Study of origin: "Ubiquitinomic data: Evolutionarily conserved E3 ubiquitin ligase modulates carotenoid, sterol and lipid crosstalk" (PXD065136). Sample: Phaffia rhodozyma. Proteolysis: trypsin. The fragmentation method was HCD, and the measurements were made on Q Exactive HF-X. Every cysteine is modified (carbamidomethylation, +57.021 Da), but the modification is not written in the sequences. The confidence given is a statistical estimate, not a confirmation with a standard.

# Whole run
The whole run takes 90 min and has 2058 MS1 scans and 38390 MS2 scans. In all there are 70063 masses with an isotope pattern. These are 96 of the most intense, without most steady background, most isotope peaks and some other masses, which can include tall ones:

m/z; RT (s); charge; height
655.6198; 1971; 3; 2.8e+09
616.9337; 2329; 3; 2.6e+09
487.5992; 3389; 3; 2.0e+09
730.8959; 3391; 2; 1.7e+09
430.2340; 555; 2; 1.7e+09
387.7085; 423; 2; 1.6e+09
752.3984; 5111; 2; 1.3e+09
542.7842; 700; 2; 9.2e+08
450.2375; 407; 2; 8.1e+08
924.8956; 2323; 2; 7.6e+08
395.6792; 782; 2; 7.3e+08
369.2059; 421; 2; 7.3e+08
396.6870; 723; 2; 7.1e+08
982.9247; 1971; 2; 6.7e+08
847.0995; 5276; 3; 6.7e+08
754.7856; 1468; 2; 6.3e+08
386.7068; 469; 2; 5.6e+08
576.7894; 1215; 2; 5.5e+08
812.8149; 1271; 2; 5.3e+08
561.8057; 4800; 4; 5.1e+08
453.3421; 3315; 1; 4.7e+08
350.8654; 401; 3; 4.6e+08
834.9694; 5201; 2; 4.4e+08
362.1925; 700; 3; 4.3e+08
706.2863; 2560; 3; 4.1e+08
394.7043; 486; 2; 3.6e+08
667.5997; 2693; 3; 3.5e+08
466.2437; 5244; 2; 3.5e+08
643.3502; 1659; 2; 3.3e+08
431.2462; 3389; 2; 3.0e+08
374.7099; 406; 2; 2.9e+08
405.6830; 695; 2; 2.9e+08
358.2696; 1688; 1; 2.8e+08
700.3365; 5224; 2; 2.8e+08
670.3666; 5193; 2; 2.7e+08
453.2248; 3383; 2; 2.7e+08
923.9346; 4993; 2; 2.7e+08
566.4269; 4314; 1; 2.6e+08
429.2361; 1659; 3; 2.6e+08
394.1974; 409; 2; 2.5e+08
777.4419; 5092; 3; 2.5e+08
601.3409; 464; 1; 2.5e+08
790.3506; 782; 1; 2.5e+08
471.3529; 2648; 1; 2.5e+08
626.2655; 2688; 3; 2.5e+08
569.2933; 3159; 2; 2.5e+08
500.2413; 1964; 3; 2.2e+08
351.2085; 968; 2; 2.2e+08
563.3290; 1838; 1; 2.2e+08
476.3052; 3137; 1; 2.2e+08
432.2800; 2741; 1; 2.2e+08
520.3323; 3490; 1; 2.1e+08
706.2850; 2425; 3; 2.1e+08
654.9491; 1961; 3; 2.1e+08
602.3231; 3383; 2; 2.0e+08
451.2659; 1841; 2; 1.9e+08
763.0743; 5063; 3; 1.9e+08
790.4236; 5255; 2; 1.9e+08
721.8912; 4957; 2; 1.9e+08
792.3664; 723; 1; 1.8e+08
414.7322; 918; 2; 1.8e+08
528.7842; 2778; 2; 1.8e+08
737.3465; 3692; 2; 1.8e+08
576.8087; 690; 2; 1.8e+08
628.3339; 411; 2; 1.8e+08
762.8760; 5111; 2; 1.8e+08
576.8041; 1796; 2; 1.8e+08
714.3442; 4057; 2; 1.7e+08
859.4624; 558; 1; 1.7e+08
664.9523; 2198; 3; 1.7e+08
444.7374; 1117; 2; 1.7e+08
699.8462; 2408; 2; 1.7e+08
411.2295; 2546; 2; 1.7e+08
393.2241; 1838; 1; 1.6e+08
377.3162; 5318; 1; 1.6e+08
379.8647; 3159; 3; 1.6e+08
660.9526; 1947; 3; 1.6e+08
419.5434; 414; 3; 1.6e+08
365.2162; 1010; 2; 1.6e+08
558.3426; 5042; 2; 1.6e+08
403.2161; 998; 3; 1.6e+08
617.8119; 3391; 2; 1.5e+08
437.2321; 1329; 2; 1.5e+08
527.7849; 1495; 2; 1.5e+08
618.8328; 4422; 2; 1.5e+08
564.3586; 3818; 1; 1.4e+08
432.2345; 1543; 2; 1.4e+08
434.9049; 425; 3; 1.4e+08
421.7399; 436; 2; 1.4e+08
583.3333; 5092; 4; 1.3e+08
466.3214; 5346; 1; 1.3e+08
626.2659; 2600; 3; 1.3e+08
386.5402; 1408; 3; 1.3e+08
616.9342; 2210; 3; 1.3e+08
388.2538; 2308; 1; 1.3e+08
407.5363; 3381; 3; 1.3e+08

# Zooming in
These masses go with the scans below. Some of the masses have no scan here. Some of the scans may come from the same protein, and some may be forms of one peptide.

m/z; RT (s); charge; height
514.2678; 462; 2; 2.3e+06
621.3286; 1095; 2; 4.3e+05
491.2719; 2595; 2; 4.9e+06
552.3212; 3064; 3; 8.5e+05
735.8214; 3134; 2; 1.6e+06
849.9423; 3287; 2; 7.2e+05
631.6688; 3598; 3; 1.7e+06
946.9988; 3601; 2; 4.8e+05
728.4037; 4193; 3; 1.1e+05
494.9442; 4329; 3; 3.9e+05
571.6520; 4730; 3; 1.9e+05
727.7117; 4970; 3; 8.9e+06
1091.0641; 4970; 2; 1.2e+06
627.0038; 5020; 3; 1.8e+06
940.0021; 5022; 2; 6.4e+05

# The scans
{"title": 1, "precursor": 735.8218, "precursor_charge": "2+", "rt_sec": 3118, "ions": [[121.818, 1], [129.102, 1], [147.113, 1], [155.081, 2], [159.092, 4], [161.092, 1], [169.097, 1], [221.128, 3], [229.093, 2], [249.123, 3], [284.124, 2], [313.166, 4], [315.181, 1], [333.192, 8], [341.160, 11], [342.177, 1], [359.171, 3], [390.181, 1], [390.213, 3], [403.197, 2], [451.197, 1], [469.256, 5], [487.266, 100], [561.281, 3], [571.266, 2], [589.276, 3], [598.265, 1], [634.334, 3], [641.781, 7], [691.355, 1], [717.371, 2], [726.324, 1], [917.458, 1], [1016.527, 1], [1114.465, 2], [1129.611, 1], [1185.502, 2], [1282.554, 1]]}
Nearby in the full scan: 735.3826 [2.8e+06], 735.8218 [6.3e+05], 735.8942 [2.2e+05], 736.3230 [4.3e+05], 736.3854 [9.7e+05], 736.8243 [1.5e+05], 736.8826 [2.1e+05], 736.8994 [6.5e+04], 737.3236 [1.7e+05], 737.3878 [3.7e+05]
Interpretation: TSPADCIQFSGCK, 90%
Peak assignments:
- 641.781: y11^2
- 1114.465: y9
- 1185.502: y10
- 598.265: y5
- 726.324: y6
- 451.197: y4
- 147.113: y1
- 1282.554: y11
- 161.092: a2
- 129.102: y1-H2O

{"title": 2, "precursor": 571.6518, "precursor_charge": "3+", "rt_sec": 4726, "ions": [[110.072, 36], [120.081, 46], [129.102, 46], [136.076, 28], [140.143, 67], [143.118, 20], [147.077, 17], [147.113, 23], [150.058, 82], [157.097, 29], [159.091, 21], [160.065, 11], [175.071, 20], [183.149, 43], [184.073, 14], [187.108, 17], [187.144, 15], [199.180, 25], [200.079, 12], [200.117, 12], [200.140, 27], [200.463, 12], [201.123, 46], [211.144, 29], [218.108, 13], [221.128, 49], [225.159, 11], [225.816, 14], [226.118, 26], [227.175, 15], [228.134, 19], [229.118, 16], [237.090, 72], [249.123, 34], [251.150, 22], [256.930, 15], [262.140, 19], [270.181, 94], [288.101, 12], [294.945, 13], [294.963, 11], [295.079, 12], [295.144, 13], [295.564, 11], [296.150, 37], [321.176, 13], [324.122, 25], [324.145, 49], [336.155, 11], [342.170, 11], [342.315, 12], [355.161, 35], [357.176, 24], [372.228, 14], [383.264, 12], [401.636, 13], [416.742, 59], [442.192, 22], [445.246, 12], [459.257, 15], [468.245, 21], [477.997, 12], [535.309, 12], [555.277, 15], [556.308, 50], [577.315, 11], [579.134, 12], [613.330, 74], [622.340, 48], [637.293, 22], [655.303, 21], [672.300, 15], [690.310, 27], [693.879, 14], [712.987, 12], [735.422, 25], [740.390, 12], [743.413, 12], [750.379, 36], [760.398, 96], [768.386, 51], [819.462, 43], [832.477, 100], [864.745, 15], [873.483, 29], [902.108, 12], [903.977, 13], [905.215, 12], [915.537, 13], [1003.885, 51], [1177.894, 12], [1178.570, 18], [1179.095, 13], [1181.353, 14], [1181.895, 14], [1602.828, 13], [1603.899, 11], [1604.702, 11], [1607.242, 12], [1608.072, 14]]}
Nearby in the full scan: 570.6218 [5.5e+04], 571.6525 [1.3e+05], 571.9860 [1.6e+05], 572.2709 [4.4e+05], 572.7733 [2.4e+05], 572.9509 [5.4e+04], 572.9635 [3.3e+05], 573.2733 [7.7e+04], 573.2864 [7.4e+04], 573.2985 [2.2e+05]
Interpretation: LHSTESLLPLSTLSSK, 99%
Peak assignments:
- 832.477: y8
- 416.742: y8^2
- 768.386: b7
- 622.340: y6
- 129.102: y1-H2O
- 110.072: imm. H
- 750.379: b7-H2O
- 735.422: y7
- 147.113: y1
- 637.293: b6-H2O
- 251.150: b2
- 655.303: b6
- 321.176: y3
- 535.309: y5
- 740.390: a7
Probably mixed in: GVLLFGPPGTGK (2+), giving b2 157.097, b3 270.181, b4 383.264, y5 459.257, y6 556.308, y7 613.330, y8 760.398, y9 873.483

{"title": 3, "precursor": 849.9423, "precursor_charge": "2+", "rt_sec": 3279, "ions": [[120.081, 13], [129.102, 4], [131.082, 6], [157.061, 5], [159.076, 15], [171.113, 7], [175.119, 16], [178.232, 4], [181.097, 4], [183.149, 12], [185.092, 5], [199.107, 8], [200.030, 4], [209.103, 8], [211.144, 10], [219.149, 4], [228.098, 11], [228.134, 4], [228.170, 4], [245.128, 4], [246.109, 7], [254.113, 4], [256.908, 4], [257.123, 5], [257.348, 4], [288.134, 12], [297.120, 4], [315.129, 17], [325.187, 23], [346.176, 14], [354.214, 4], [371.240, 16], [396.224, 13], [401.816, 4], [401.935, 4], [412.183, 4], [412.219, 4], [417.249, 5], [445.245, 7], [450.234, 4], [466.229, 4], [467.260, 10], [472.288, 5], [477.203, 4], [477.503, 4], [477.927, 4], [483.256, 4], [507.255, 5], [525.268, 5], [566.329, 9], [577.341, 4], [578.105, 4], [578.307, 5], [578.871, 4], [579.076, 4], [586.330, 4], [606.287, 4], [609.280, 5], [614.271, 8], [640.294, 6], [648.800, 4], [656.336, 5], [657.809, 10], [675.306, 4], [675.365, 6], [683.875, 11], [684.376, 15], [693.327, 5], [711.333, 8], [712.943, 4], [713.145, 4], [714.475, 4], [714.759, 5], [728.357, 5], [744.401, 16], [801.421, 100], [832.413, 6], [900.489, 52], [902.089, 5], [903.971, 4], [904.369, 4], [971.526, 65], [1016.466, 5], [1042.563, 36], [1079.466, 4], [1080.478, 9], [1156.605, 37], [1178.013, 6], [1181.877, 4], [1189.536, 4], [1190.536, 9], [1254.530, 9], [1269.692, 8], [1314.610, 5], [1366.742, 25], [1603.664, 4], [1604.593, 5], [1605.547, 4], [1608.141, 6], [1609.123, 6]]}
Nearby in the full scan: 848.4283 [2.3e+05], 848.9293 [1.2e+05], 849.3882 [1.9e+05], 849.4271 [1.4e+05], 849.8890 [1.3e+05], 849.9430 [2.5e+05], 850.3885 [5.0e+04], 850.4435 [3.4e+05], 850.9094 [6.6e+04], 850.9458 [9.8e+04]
Interpretation: SASSPLNAAVGGTNTPVR, 99%
Peak assignments:
- 801.421: y8
- 971.526: y10
- 900.489: y9
- 1156.605: y12
- 1042.563: y11
- 1366.742: y14
- 325.187: PLN internal
- 315.129: b4-H2O
- 175.119: y1
- 744.401: y7
- 371.240: y3
- 159.076: b2
- 684.376: y14^2 13C
- 396.224: PLNA internal
- 183.149: PL-CO internal
- 683.875: y14^2
- 228.098: b3-H2O
- 467.260: PLNAA internal
- 211.144: PL internal
- 566.329: PLNAAV internal
- 711.333: b8-NH3
- 199.107: TP internal
- 1269.692: y13
- 171.113: AV internal
- 246.109: b3
- 640.294: b7-NH3
- 675.365: y14-NH3^2
- 131.082: a2
- 472.288: y4
- 185.092: SP internal
- 257.123: NAA internal
- 525.268: b6-H2O
- 728.357: b8
- 412.183: b5-H2O
- 354.214: y3-NH3
- 412.219: SPLN internal
- 586.330: y5
- 228.134: LN internal
- 181.097: TP-H2O internal

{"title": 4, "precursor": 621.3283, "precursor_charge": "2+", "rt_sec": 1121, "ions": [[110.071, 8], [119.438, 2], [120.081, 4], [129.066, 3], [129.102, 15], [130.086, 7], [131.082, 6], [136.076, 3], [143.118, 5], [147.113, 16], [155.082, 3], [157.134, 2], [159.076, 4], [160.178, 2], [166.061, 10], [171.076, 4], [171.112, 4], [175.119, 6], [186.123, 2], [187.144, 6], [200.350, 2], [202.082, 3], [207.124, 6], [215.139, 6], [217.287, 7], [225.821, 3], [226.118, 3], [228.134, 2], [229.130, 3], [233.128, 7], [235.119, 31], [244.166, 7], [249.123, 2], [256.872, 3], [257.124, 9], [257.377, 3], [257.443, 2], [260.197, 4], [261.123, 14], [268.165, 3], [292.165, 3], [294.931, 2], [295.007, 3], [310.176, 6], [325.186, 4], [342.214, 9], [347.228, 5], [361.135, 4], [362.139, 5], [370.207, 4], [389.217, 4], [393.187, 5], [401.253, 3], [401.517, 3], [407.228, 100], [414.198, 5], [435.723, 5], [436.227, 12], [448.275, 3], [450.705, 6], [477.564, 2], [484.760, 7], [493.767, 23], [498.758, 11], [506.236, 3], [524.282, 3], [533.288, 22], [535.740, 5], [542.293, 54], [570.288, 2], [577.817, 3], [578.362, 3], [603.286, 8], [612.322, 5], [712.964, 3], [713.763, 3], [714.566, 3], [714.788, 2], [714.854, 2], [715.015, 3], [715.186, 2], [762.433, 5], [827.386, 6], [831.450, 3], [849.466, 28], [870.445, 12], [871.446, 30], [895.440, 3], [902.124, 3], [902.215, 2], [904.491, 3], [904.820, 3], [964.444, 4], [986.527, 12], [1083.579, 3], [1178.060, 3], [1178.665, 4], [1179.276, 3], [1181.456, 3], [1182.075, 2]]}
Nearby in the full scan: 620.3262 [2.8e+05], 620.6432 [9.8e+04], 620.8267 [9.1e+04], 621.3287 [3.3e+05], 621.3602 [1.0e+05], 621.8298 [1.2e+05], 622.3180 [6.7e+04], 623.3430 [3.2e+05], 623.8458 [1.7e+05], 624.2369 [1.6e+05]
Interpretation: SAPHSTNVTSLK, 99%
Peak assignments:
- 542.293: y10^2
- 849.466: y8
- 493.767: y9^2
- 533.288: y10-H2O^2
- 147.113: y1
- 129.102: y1-H2O
- 986.527: y9
- 110.071: imm. H
- 484.760: y9-H2O^2
- 130.086: y1-NH3
- 131.082: a2
- 393.187: b4
- 762.433: y7
- 612.322: p-H2O^2
- 347.228: y3
- 159.076: b2
- 260.197: y2
- 964.444: b10-H2O
- 1083.579: y10
- 577.817: y11^2
- 448.275: y4
- 831.450: y8-H2O
- 228.134: a3

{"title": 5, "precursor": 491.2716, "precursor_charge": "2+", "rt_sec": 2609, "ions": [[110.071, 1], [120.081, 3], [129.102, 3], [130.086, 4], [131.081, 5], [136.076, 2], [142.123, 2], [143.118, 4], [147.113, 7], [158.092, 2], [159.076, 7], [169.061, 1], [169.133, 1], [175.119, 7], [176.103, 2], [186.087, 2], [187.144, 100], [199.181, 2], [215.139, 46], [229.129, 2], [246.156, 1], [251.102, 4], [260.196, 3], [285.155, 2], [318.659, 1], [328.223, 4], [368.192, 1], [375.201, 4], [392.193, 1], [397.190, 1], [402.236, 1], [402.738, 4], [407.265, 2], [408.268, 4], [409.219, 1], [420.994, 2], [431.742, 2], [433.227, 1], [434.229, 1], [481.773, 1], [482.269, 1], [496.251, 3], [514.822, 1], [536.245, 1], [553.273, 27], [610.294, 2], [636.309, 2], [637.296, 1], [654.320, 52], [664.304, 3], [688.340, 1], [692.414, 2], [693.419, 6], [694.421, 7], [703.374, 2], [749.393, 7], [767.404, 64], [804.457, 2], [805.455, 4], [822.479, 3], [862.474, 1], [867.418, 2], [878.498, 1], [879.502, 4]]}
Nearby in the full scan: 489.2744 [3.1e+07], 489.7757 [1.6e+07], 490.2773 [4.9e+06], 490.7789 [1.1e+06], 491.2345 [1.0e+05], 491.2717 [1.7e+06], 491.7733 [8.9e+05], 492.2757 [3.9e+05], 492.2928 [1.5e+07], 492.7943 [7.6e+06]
Interpretation: TLLTGSYAR, 99%
Peak assignments:
- 187.144: a2
- 767.404: y7
- 654.320: y6
- 215.139: b2
- 553.273: y5
- 159.076: TG internal
- 175.119: y1
- 749.393: y7-H2O
- 131.081: TG-CO internal
- 251.102: SY internal
- 375.201: y7-H2O^2
- 328.223: b3
- 496.251: y4
- 636.309: y6-H2O
- 136.076: imm. Y
- 229.129: y2-NH3
- 431.742: y8-H2O^2
- 158.092: y1-NH3
- 862.474: y8-H2O
- 637.296: y6-NH3
- 409.219: y3
- 392.193: y3-NH3
- 246.156: y2
- 482.269: p-H2O^2
- 318.659: y6-H2O^2
- 536.245: y5-NH3

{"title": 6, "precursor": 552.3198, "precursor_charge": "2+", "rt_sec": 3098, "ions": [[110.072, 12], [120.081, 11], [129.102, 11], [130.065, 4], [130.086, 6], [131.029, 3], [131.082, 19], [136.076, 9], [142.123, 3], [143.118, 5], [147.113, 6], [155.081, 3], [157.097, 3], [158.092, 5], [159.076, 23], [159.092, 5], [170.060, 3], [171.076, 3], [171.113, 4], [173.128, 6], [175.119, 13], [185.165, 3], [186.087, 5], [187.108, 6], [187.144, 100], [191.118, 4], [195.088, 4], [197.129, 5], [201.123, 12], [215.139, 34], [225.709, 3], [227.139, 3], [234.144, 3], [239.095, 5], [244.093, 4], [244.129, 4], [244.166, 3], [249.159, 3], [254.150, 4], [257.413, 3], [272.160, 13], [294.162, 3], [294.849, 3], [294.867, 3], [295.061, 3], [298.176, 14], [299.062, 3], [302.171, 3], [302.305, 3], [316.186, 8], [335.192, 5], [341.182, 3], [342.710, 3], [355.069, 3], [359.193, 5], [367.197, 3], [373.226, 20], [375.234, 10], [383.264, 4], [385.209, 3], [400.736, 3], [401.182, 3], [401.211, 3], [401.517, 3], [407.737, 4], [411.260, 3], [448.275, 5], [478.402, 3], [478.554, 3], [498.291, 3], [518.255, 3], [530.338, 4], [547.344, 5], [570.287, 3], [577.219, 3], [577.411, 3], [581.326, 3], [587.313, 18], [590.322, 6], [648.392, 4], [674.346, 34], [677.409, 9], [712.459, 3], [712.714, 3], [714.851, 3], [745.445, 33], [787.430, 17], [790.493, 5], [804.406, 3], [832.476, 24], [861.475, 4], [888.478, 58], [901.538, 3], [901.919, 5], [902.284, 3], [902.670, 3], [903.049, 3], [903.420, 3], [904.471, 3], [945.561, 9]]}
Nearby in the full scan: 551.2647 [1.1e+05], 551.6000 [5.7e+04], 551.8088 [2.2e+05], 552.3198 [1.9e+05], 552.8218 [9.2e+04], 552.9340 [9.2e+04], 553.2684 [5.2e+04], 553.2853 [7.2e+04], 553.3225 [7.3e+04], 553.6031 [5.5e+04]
Interpretation: SALSPTVLTSK, 99%
Peak assignments:
- 745.445: y7
- 832.476: y8
- 159.076: b2
- 373.226: y7^2
- 131.082: a2
- 298.176: LSP internal
- 272.160: b3
- 129.102: y1-H2O
- 945.561: y9
- 316.186: y6-NH3^2
- 147.113: y1
- 130.086: y1-NH3
- 448.275: y4
- 359.193: b4
- 547.344: y5
- 335.192: y3
- 648.392: y6
- 254.150: b3-H2O
- 407.737: y8-H2O^2
- 341.182: b4-H2O
- 411.260: PTVL internal
- 385.209: SPTV internal
- 244.166: a3
- 302.171: LTS internal
- 234.144: y2

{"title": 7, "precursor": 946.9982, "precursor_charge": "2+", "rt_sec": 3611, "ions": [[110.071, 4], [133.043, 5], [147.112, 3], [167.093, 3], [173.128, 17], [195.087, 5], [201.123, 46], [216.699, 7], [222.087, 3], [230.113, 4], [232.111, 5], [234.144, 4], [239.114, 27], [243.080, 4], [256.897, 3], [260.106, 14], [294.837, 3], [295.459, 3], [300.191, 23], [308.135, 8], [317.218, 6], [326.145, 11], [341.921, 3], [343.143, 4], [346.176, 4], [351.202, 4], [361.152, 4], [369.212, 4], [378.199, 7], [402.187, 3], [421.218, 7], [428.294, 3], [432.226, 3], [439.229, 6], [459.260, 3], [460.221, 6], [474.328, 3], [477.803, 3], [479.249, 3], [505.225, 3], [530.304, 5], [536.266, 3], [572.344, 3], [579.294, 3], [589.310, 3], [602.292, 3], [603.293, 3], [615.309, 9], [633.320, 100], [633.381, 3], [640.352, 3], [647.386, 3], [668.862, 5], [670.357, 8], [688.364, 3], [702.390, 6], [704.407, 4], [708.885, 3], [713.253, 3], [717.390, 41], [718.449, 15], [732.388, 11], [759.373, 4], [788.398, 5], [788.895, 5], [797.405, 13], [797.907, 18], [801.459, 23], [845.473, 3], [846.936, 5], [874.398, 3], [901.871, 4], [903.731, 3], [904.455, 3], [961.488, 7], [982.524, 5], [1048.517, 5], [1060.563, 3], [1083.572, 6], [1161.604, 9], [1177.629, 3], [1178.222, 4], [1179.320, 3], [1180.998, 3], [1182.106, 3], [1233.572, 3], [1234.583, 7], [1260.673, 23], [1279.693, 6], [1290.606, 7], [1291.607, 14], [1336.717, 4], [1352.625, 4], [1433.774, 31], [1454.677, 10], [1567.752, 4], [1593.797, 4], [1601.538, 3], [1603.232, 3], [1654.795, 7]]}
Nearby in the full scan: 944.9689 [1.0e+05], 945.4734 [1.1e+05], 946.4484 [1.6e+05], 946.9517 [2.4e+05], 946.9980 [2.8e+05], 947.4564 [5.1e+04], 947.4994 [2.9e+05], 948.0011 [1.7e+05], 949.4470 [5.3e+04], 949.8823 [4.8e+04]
Interpretation: TVVCPGPVTHLVPGTGSSK, 99%
Peak assignments:
- 633.320: y7
- 201.123: b2
- 717.390: y15^2
- 1433.774: y15
- 239.114: TH internal
- 1260.673: b12
- 300.191: b3
- 797.907: y16^2 13C
- 173.128: a2
- 260.106: VC internal
- 797.405: y16^2
- 732.388: y8
- 1161.604: b11
- 615.309: y7-H2O
- 670.357: b13-H2O^2
- 378.199: y4
- 460.221: b4
- 1083.572: y11
- 1279.693: y13
- 133.043: imm. C(cam)
- 232.111: VC-CO internal
- 668.862: y14^2
- 788.895: y16-NH3^2
- 846.936: y17^2
- 982.524: y10
- 1048.517: b10
- 788.398: y16-H2O^2
- 351.202: PGPV internal
- 234.144: y2
- 110.071: imm. H
- 1336.717: y14
- 1593.797: y16
- 536.266: y6
- 479.249: y5
- 589.310: PGPVTH internal
- 845.473: y9
- 708.885: y15-NH3^2
- 432.226: a4
- 640.352: y13^2
- 647.386: PVTHLV internal
- 147.112: y1

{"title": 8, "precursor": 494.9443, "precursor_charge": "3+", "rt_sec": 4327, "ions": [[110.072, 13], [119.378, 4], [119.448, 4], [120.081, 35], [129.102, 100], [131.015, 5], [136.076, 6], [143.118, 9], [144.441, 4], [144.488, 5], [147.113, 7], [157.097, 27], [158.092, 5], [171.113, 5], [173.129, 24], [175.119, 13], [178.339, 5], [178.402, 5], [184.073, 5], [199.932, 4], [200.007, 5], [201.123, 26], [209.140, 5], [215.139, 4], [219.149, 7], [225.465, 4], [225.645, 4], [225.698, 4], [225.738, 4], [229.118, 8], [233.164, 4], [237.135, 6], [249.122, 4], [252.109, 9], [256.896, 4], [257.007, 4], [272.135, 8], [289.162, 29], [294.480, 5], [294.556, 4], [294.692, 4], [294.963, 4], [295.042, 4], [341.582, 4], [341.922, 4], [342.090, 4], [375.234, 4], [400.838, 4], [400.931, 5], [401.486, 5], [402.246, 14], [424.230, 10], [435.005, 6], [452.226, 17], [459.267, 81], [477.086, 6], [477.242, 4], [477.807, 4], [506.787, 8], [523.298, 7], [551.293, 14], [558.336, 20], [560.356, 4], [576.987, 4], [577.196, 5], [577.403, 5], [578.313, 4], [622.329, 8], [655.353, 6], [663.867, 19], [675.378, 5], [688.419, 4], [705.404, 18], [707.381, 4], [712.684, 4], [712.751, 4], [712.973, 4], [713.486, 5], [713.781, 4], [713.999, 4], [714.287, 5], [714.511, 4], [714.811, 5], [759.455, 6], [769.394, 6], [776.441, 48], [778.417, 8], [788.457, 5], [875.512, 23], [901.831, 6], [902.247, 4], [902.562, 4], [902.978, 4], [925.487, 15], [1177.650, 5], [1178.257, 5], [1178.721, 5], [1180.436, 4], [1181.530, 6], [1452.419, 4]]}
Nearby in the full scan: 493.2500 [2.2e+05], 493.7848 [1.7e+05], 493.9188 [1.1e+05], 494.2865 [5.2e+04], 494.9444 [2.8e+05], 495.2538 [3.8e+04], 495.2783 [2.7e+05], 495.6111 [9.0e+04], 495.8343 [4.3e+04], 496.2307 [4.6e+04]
Interpretation: GVSINHVAFVGIGGR, 99%
Peak assignments:
- 129.102: a2
- 459.267: y5
- 776.441: y8
- 120.081: imm. F
- 289.162: y3
- 157.097: b2
- 201.123: SI internal
- 173.129: SI-CO internal
- 875.512: y9
- 558.336: y6
- 663.867: y13^2
- 705.404: y7
- 452.226: SINH internal
- 925.487: b9
- 402.246: y4
- 175.119: y1
- 110.072: imm. H
- 143.118: VA-CO internal
- 252.109: NH internal
- 506.787: y10^2
- 778.417: b8
- 272.135: y3-NH3
- 655.353: y13-NH3^2
- 237.135: HV internal
- 171.113: VA internal
- 158.092: y1-NH3
- 209.140: HV-CO internal
- 707.381: b7

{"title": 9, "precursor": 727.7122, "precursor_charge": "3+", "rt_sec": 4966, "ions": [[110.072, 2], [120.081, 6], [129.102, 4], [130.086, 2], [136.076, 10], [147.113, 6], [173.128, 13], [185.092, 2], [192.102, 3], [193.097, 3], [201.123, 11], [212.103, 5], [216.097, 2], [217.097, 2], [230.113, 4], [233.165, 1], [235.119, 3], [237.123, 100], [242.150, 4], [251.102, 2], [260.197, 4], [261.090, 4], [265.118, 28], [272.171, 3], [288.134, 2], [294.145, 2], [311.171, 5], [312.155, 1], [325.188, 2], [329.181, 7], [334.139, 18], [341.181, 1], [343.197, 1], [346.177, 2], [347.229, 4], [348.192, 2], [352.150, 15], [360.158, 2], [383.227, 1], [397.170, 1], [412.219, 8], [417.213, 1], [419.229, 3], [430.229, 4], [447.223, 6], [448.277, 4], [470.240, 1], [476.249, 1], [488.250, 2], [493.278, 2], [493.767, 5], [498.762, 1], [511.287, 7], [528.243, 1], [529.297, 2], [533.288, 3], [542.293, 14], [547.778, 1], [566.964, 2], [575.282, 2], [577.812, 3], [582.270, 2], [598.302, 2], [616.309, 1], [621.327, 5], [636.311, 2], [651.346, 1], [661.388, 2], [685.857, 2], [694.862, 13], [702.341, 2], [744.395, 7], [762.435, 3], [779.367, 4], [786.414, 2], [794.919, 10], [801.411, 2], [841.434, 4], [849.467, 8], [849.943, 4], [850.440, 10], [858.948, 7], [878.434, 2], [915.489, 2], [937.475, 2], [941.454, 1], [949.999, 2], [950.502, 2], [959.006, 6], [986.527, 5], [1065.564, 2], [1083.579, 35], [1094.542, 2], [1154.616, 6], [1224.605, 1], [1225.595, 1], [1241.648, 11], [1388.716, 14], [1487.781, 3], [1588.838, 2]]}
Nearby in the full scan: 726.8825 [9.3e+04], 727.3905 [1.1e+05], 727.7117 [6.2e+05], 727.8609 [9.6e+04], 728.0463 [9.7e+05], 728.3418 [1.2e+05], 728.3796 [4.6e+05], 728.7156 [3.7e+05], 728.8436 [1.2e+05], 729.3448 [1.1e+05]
Against scan 4, the neutral mass is about 939.47 Da heavier. The peaks in common include scan 4's y4, y7, y8, y9, y9^2, y10, y10^2 and y11^2.
Interpretation: TYSLQTVFSAPHSTNVTSLK, 99%
Peak assignments:
- 237.123: a2
- 1083.579: y10
- 265.118: b2
- 334.139: b3-H2O
- 352.150: b3
- 542.293: y10^2
- 1388.716: y13
- 694.862: y13^2
- 173.128: SL-CO internal
- 1241.648: y12
- 201.123: SL internal
- 136.076: imm. Y
- 794.919: y15^2
- 850.440: y16-NH3^2
- 849.467: y8
- 329.181: SLQ internal
- 744.395: y14^2
- 858.948: y16^2
- 959.006: y18^2
- 147.113: y1
- 1154.616: y11
- 447.223: b4-H2O
- 120.081: imm. F
- 621.327: y12^2
- 212.103: QT-H2O internal
- 311.171: SLQ-H2O internal
- 493.767: y9^2
- 986.527: y9
- 129.102: y1-H2O
- 849.943: y16-H2O^2
- 448.277: y4
- 230.113: QT internal
- 347.229: y3
- 242.150: LQ internal
- 430.229: SLQT internal
- 260.197: y2
- 577.812: y11^2
- 762.435: y7
- 235.119: PH internal
- 1487.781: y14
- 533.288: y10-H2O^2
- 915.489: y17^2
- 950.502: y18-NH3^2
- 216.097: TN internal
- 130.086: y1-NH3
- 251.102: YS internal
- 325.188: LQT-H2O internal
- 348.192: TVF internal
- 685.857: y13-H2O^2
- 661.388: y6
- 1065.564: y10-H2O
- 949.999: y18-H2O^2
- 636.311: PHSTNV internal
- 1588.838: y15
- 110.072: imm. H
- 786.414: y15-NH3^2
- 575.282: b5-H2O
- 476.249: QTVF internal
- 343.197: LQT internal

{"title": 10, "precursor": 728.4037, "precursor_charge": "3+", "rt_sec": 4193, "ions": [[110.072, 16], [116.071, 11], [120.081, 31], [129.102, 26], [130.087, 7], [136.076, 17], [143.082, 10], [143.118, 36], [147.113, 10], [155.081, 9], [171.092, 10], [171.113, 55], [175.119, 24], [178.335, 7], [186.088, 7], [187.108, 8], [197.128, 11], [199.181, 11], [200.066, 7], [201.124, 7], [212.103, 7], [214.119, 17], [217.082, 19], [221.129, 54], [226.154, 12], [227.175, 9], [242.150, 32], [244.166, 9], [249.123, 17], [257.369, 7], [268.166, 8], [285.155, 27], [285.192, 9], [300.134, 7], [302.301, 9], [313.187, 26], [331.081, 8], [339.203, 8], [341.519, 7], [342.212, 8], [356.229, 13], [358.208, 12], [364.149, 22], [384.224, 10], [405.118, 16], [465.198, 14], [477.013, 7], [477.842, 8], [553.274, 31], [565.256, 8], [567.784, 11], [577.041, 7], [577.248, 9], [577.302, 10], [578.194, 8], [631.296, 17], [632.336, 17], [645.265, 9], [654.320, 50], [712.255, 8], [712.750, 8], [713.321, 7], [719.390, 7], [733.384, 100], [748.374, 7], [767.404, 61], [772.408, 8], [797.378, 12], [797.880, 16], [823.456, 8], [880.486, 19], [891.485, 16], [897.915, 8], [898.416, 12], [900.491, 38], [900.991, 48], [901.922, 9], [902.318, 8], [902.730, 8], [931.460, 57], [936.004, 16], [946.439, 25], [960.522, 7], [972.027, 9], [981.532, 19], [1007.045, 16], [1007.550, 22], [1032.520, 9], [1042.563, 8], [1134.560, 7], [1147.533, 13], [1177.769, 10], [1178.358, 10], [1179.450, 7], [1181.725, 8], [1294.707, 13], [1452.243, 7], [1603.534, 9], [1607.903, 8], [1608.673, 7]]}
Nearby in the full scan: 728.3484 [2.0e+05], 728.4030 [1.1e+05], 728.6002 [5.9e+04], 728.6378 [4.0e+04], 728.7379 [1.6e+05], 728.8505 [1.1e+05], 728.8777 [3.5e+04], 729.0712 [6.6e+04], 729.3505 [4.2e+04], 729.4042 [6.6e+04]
Against scan 5, the neutral mass is about 1201.66 Da heavier. Recurring here: scan 5's y1, y5, y6 and y7.
Interpretation: VAAAAPGHTIAK(gg)TLLTGSYAR, 99%
Peak assignments:
- 767.404: y7
- 171.113: b2
- 654.320: y6
- 900.991: y16^2 13C
- 900.491: y16^2
- 143.118: a2
- 242.150: b3
- 553.274: y5
- 285.155: AAAA internal
- 313.187: b4
- 175.119: y1
- 1007.550: y19^2 13C
- 981.532: y9
- 880.486: y8
- 136.076: imm. Y
- 214.119: AAA internal
- 1007.045: y19^2
- 891.485: y16-H2O^2
- 110.072: imm. H
- 936.004: y17^2
- 356.229: a5
- 1294.707: y11
- 384.224: b5
- 285.192: a4
- 1042.563: y20^2
- 823.456: y14^2
- 960.522: b11

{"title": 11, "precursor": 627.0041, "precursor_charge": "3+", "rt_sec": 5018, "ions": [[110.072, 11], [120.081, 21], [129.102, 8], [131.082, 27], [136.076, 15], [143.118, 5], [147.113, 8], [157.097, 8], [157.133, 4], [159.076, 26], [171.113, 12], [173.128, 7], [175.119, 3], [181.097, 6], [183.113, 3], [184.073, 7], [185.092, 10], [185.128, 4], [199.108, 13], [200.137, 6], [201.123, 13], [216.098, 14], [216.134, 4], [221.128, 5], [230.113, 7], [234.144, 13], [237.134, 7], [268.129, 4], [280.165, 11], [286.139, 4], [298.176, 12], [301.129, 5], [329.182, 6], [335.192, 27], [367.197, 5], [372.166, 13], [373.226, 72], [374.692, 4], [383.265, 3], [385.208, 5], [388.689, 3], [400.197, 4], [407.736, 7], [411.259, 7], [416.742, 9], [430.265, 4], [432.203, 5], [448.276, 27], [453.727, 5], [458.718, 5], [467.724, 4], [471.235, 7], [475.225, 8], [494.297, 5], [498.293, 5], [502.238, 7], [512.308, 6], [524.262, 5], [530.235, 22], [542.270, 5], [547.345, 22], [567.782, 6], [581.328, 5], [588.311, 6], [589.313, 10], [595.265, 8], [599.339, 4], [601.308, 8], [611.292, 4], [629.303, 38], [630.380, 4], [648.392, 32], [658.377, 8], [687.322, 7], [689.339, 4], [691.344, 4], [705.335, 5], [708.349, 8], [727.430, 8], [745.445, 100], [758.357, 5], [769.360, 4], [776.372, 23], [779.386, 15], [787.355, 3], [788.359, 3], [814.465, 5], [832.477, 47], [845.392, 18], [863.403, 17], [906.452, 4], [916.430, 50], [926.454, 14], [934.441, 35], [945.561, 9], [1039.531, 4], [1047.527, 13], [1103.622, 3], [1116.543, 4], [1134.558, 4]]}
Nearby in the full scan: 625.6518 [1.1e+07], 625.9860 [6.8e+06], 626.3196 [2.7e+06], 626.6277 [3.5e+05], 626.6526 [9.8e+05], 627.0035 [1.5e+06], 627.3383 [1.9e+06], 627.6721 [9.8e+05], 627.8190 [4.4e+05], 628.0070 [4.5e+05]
Compared with scan 6, this peptide measures about 775.37 Da heavier. Shared peaks include scan 6's y3, y4, y5, y6, y7, y7^2, y8 and y9. Shifted by that mass: that scan's b3 to 1047.527 (b10 here), b4 to 1134.558 (b11 here).
Interpretation: SAAYHVFSALSPTVLTSK, 99%
Peak assignments:
- 745.445: y7
- 373.226: y7^2
- 916.430: b9-H2O
- 832.477: y8
- 629.303: b6
- 934.441: b9
- 648.392: y6
- 335.192: y3
- 131.082: a2
- 448.276: y4
- 159.076: b2
- 776.372: b7
- 530.235: b5
- 547.345: y5
- 120.081: imm. F
- 845.392: b8-H2O
- 863.403: b8
- 136.076: imm. Y
- 201.123: LS internal
- 372.166: AYH internal
- 199.108: PT internal
- 1047.527: b10
- 234.144: y2
- 298.176: LSP internal
- 171.113: PT-CO internal
- 280.165: LSP-H2O internal
- 110.072: imm. H
- 185.092: SP internal
- 416.742: y8^2
- 945.561: y9
- 157.097: SP-CO internal
- 147.113: y1
- 129.102: y1-H2O
- 601.308: a6
- 727.430: y7-H2O
- 411.259: PTVL internal
- 502.238: a5
- 407.736: y8-H2O^2
- 471.235: AYHV internal
- 237.134: HV internal
- 230.113: b3
- 173.128: LS-CO internal
- 181.097: PT-H2O internal
- 567.782: b11^2
- 512.308: PTVLT internal
- 458.718: b9-H2O^2
- 758.357: b7-H2O
- 814.465: y8-H2O
- 432.203: b8^2
- 301.129: YH internal
- 385.208: SPTV internal
- 524.262: b10^2
- 1134.558: b11
- 906.452: a9
- 185.128: AL internal
- 286.139: SPT internal
- 400.197: YHV internal
- 216.134: y2-H2O
- 268.129: SPT-H2O internal
- 1116.543: b11-H2O
- 467.724: b9^2
- 630.380: y6-H2O
- 611.292: b6-H2O
- 430.265: y4-H2O
- 599.339: PTVLTS internal
- 157.133: AL-CO internal
- 183.113: LS-H2O internal
- 1103.622: y11
- 388.689: b7^2
Probably mixed in: TNLFAIYCPR (2+), giving y1 175.119, b2 216.098, b3 329.182, y4 595.265, y5 708.349, y6 779.386, y7 926.454, y8 1039.531

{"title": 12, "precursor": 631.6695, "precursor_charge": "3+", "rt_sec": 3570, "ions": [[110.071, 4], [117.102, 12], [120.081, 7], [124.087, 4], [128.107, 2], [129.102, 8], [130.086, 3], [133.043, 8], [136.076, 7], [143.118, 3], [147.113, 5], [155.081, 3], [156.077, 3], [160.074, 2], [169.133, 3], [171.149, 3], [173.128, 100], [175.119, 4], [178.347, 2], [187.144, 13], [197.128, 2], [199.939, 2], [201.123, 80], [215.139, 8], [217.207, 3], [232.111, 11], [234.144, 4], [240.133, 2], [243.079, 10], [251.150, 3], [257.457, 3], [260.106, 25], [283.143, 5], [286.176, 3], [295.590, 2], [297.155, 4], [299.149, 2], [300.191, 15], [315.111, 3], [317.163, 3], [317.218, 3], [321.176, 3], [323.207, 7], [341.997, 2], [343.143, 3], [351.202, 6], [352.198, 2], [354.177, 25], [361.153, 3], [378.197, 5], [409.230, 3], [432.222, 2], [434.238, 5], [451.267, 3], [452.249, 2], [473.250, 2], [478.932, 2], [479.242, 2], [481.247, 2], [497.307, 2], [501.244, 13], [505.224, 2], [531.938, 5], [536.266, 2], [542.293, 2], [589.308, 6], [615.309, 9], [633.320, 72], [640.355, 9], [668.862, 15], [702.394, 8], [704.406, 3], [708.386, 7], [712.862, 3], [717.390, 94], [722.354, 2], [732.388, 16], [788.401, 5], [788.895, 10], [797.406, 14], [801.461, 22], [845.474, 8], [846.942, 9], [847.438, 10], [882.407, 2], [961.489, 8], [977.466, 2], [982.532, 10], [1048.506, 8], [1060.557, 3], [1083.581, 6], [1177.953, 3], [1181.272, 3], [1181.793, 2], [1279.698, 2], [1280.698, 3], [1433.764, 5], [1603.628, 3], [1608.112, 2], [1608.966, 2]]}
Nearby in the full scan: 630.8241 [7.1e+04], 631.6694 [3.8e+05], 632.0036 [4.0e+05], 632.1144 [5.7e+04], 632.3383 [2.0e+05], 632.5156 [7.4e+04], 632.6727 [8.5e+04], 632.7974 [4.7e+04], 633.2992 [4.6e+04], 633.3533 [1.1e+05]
The same neutral mass as scan 7, at another charge. Recurring here: scan 7's y11, y13, y13^2, y14^2, y15, y15^2, y16^2 and y17^2.
Interpretation: TVVCPGPVTHLVPGTGSSK, 99%
Peak assignments:
- 173.128: a2
- 717.390: y15^2
- 201.123: b2
- 633.320: y7
- 260.106: VC internal
- 732.388: y8
- 300.191: b3
- 668.862: y14^2
- 797.406: y16^2
- 232.111: VC-CO internal
- 788.895: y16-NH3^2
- 847.438: y17^2 13C
- 982.532: y10
- 615.309: y7-H2O
- 640.355: y13^2
- 846.942: y17^2
- 845.474: y9
- 129.102: y1-H2O
- 133.043: imm. C(cam)
- 708.386: y15-H2O^2
- 351.202: PGPV internal
- 1083.581: y11
- 589.308: PGPVTH internal
- 378.197: y4
- 147.113: y1
- 1433.764: y15
- 788.401: y16-H2O^2
- 531.938: y16^3
- 234.144: y2
- 110.071: imm. H
- 315.111: CPG internal
- 155.081: PG internal
- 1280.698: y13 13C
- 317.163: y7^2
- 169.133: PV-CO internal
- 130.086: y1-NH3
- 251.150: HL internal
- 451.267: VTHL internal
- 321.176: y3
- 452.249: PGPVT internal
- 1279.698: y13
- 352.198: THL internal
- 197.128: PV internal
- 542.293: y11^2
- 536.266: y6
- 479.242: y5

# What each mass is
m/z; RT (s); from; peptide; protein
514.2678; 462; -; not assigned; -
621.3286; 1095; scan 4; SAPHSTNVTSLK; WD40 repeat protein (A0A0F7SS55)
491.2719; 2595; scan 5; TLLTGSYAR; FAS1 domain (A0A0F7SST7)
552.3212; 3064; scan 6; SALSPTVLTSK; WD40 repeat protein (A0A0F7SS55)
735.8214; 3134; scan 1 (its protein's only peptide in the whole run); TSPADCIQFSGCK; Peptidase c14 (A0A0F7SED0) (rests on one peptide)
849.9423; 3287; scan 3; SASSPLNAAVGGTNTPVR; WD40 repeat protein (A0A0F7SS55)
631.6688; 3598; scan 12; TVVCPGPVTHLVPGTGSSK; WD40 repeat protein (A0A0F7SS55)
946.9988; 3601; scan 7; TVVCPGPVTHLVPGTGSSK; WD40 repeat protein (A0A0F7SS55)
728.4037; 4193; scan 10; VAAAAPGHTIAK(gg)TLLTGSYAR; FAS1 domain (A0A0F7SST7)
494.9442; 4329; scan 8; GVSINHVAFVGIGGR; WD40 repeat protein (A0A0F7SS55)
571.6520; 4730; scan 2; LHSTESLLPLSTLSSK; WD40 repeat protein (A0A0F7SS55)
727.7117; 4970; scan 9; TYSLQTVFSAPHSTNVTSLK; WD40 repeat protein (A0A0F7SS55)
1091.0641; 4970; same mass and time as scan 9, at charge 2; TYSLQTVFSAPHSTNVTSLK; WD40 repeat protein (A0A0F7SS55)
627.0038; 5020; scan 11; SAAYHVFSALSPTVLTSK; WD40 repeat protein (A0A0F7SS55)
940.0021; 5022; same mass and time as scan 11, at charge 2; SAAYHVFSALSPTVLTSK; WD40 repeat protein (A0A0F7SS55)

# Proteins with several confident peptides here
- Scans 2, 3, 4, 6, 7, 8, 9, 11 and 12: 8 peptides of WD40 repeat protein (A0A0F7SS55, Phaffia rhodozyma). These scans cover residues 105-120, 165-183, 570-589, 691-705, 763-780 and 1039-1056 of its 1083 residues.
- Scans 5 and 10: 2 peptides of FAS1 domain (A0A0F7SST7, Phaffia rhodozyma). These scans cover residues 119-139 of its 329 residues.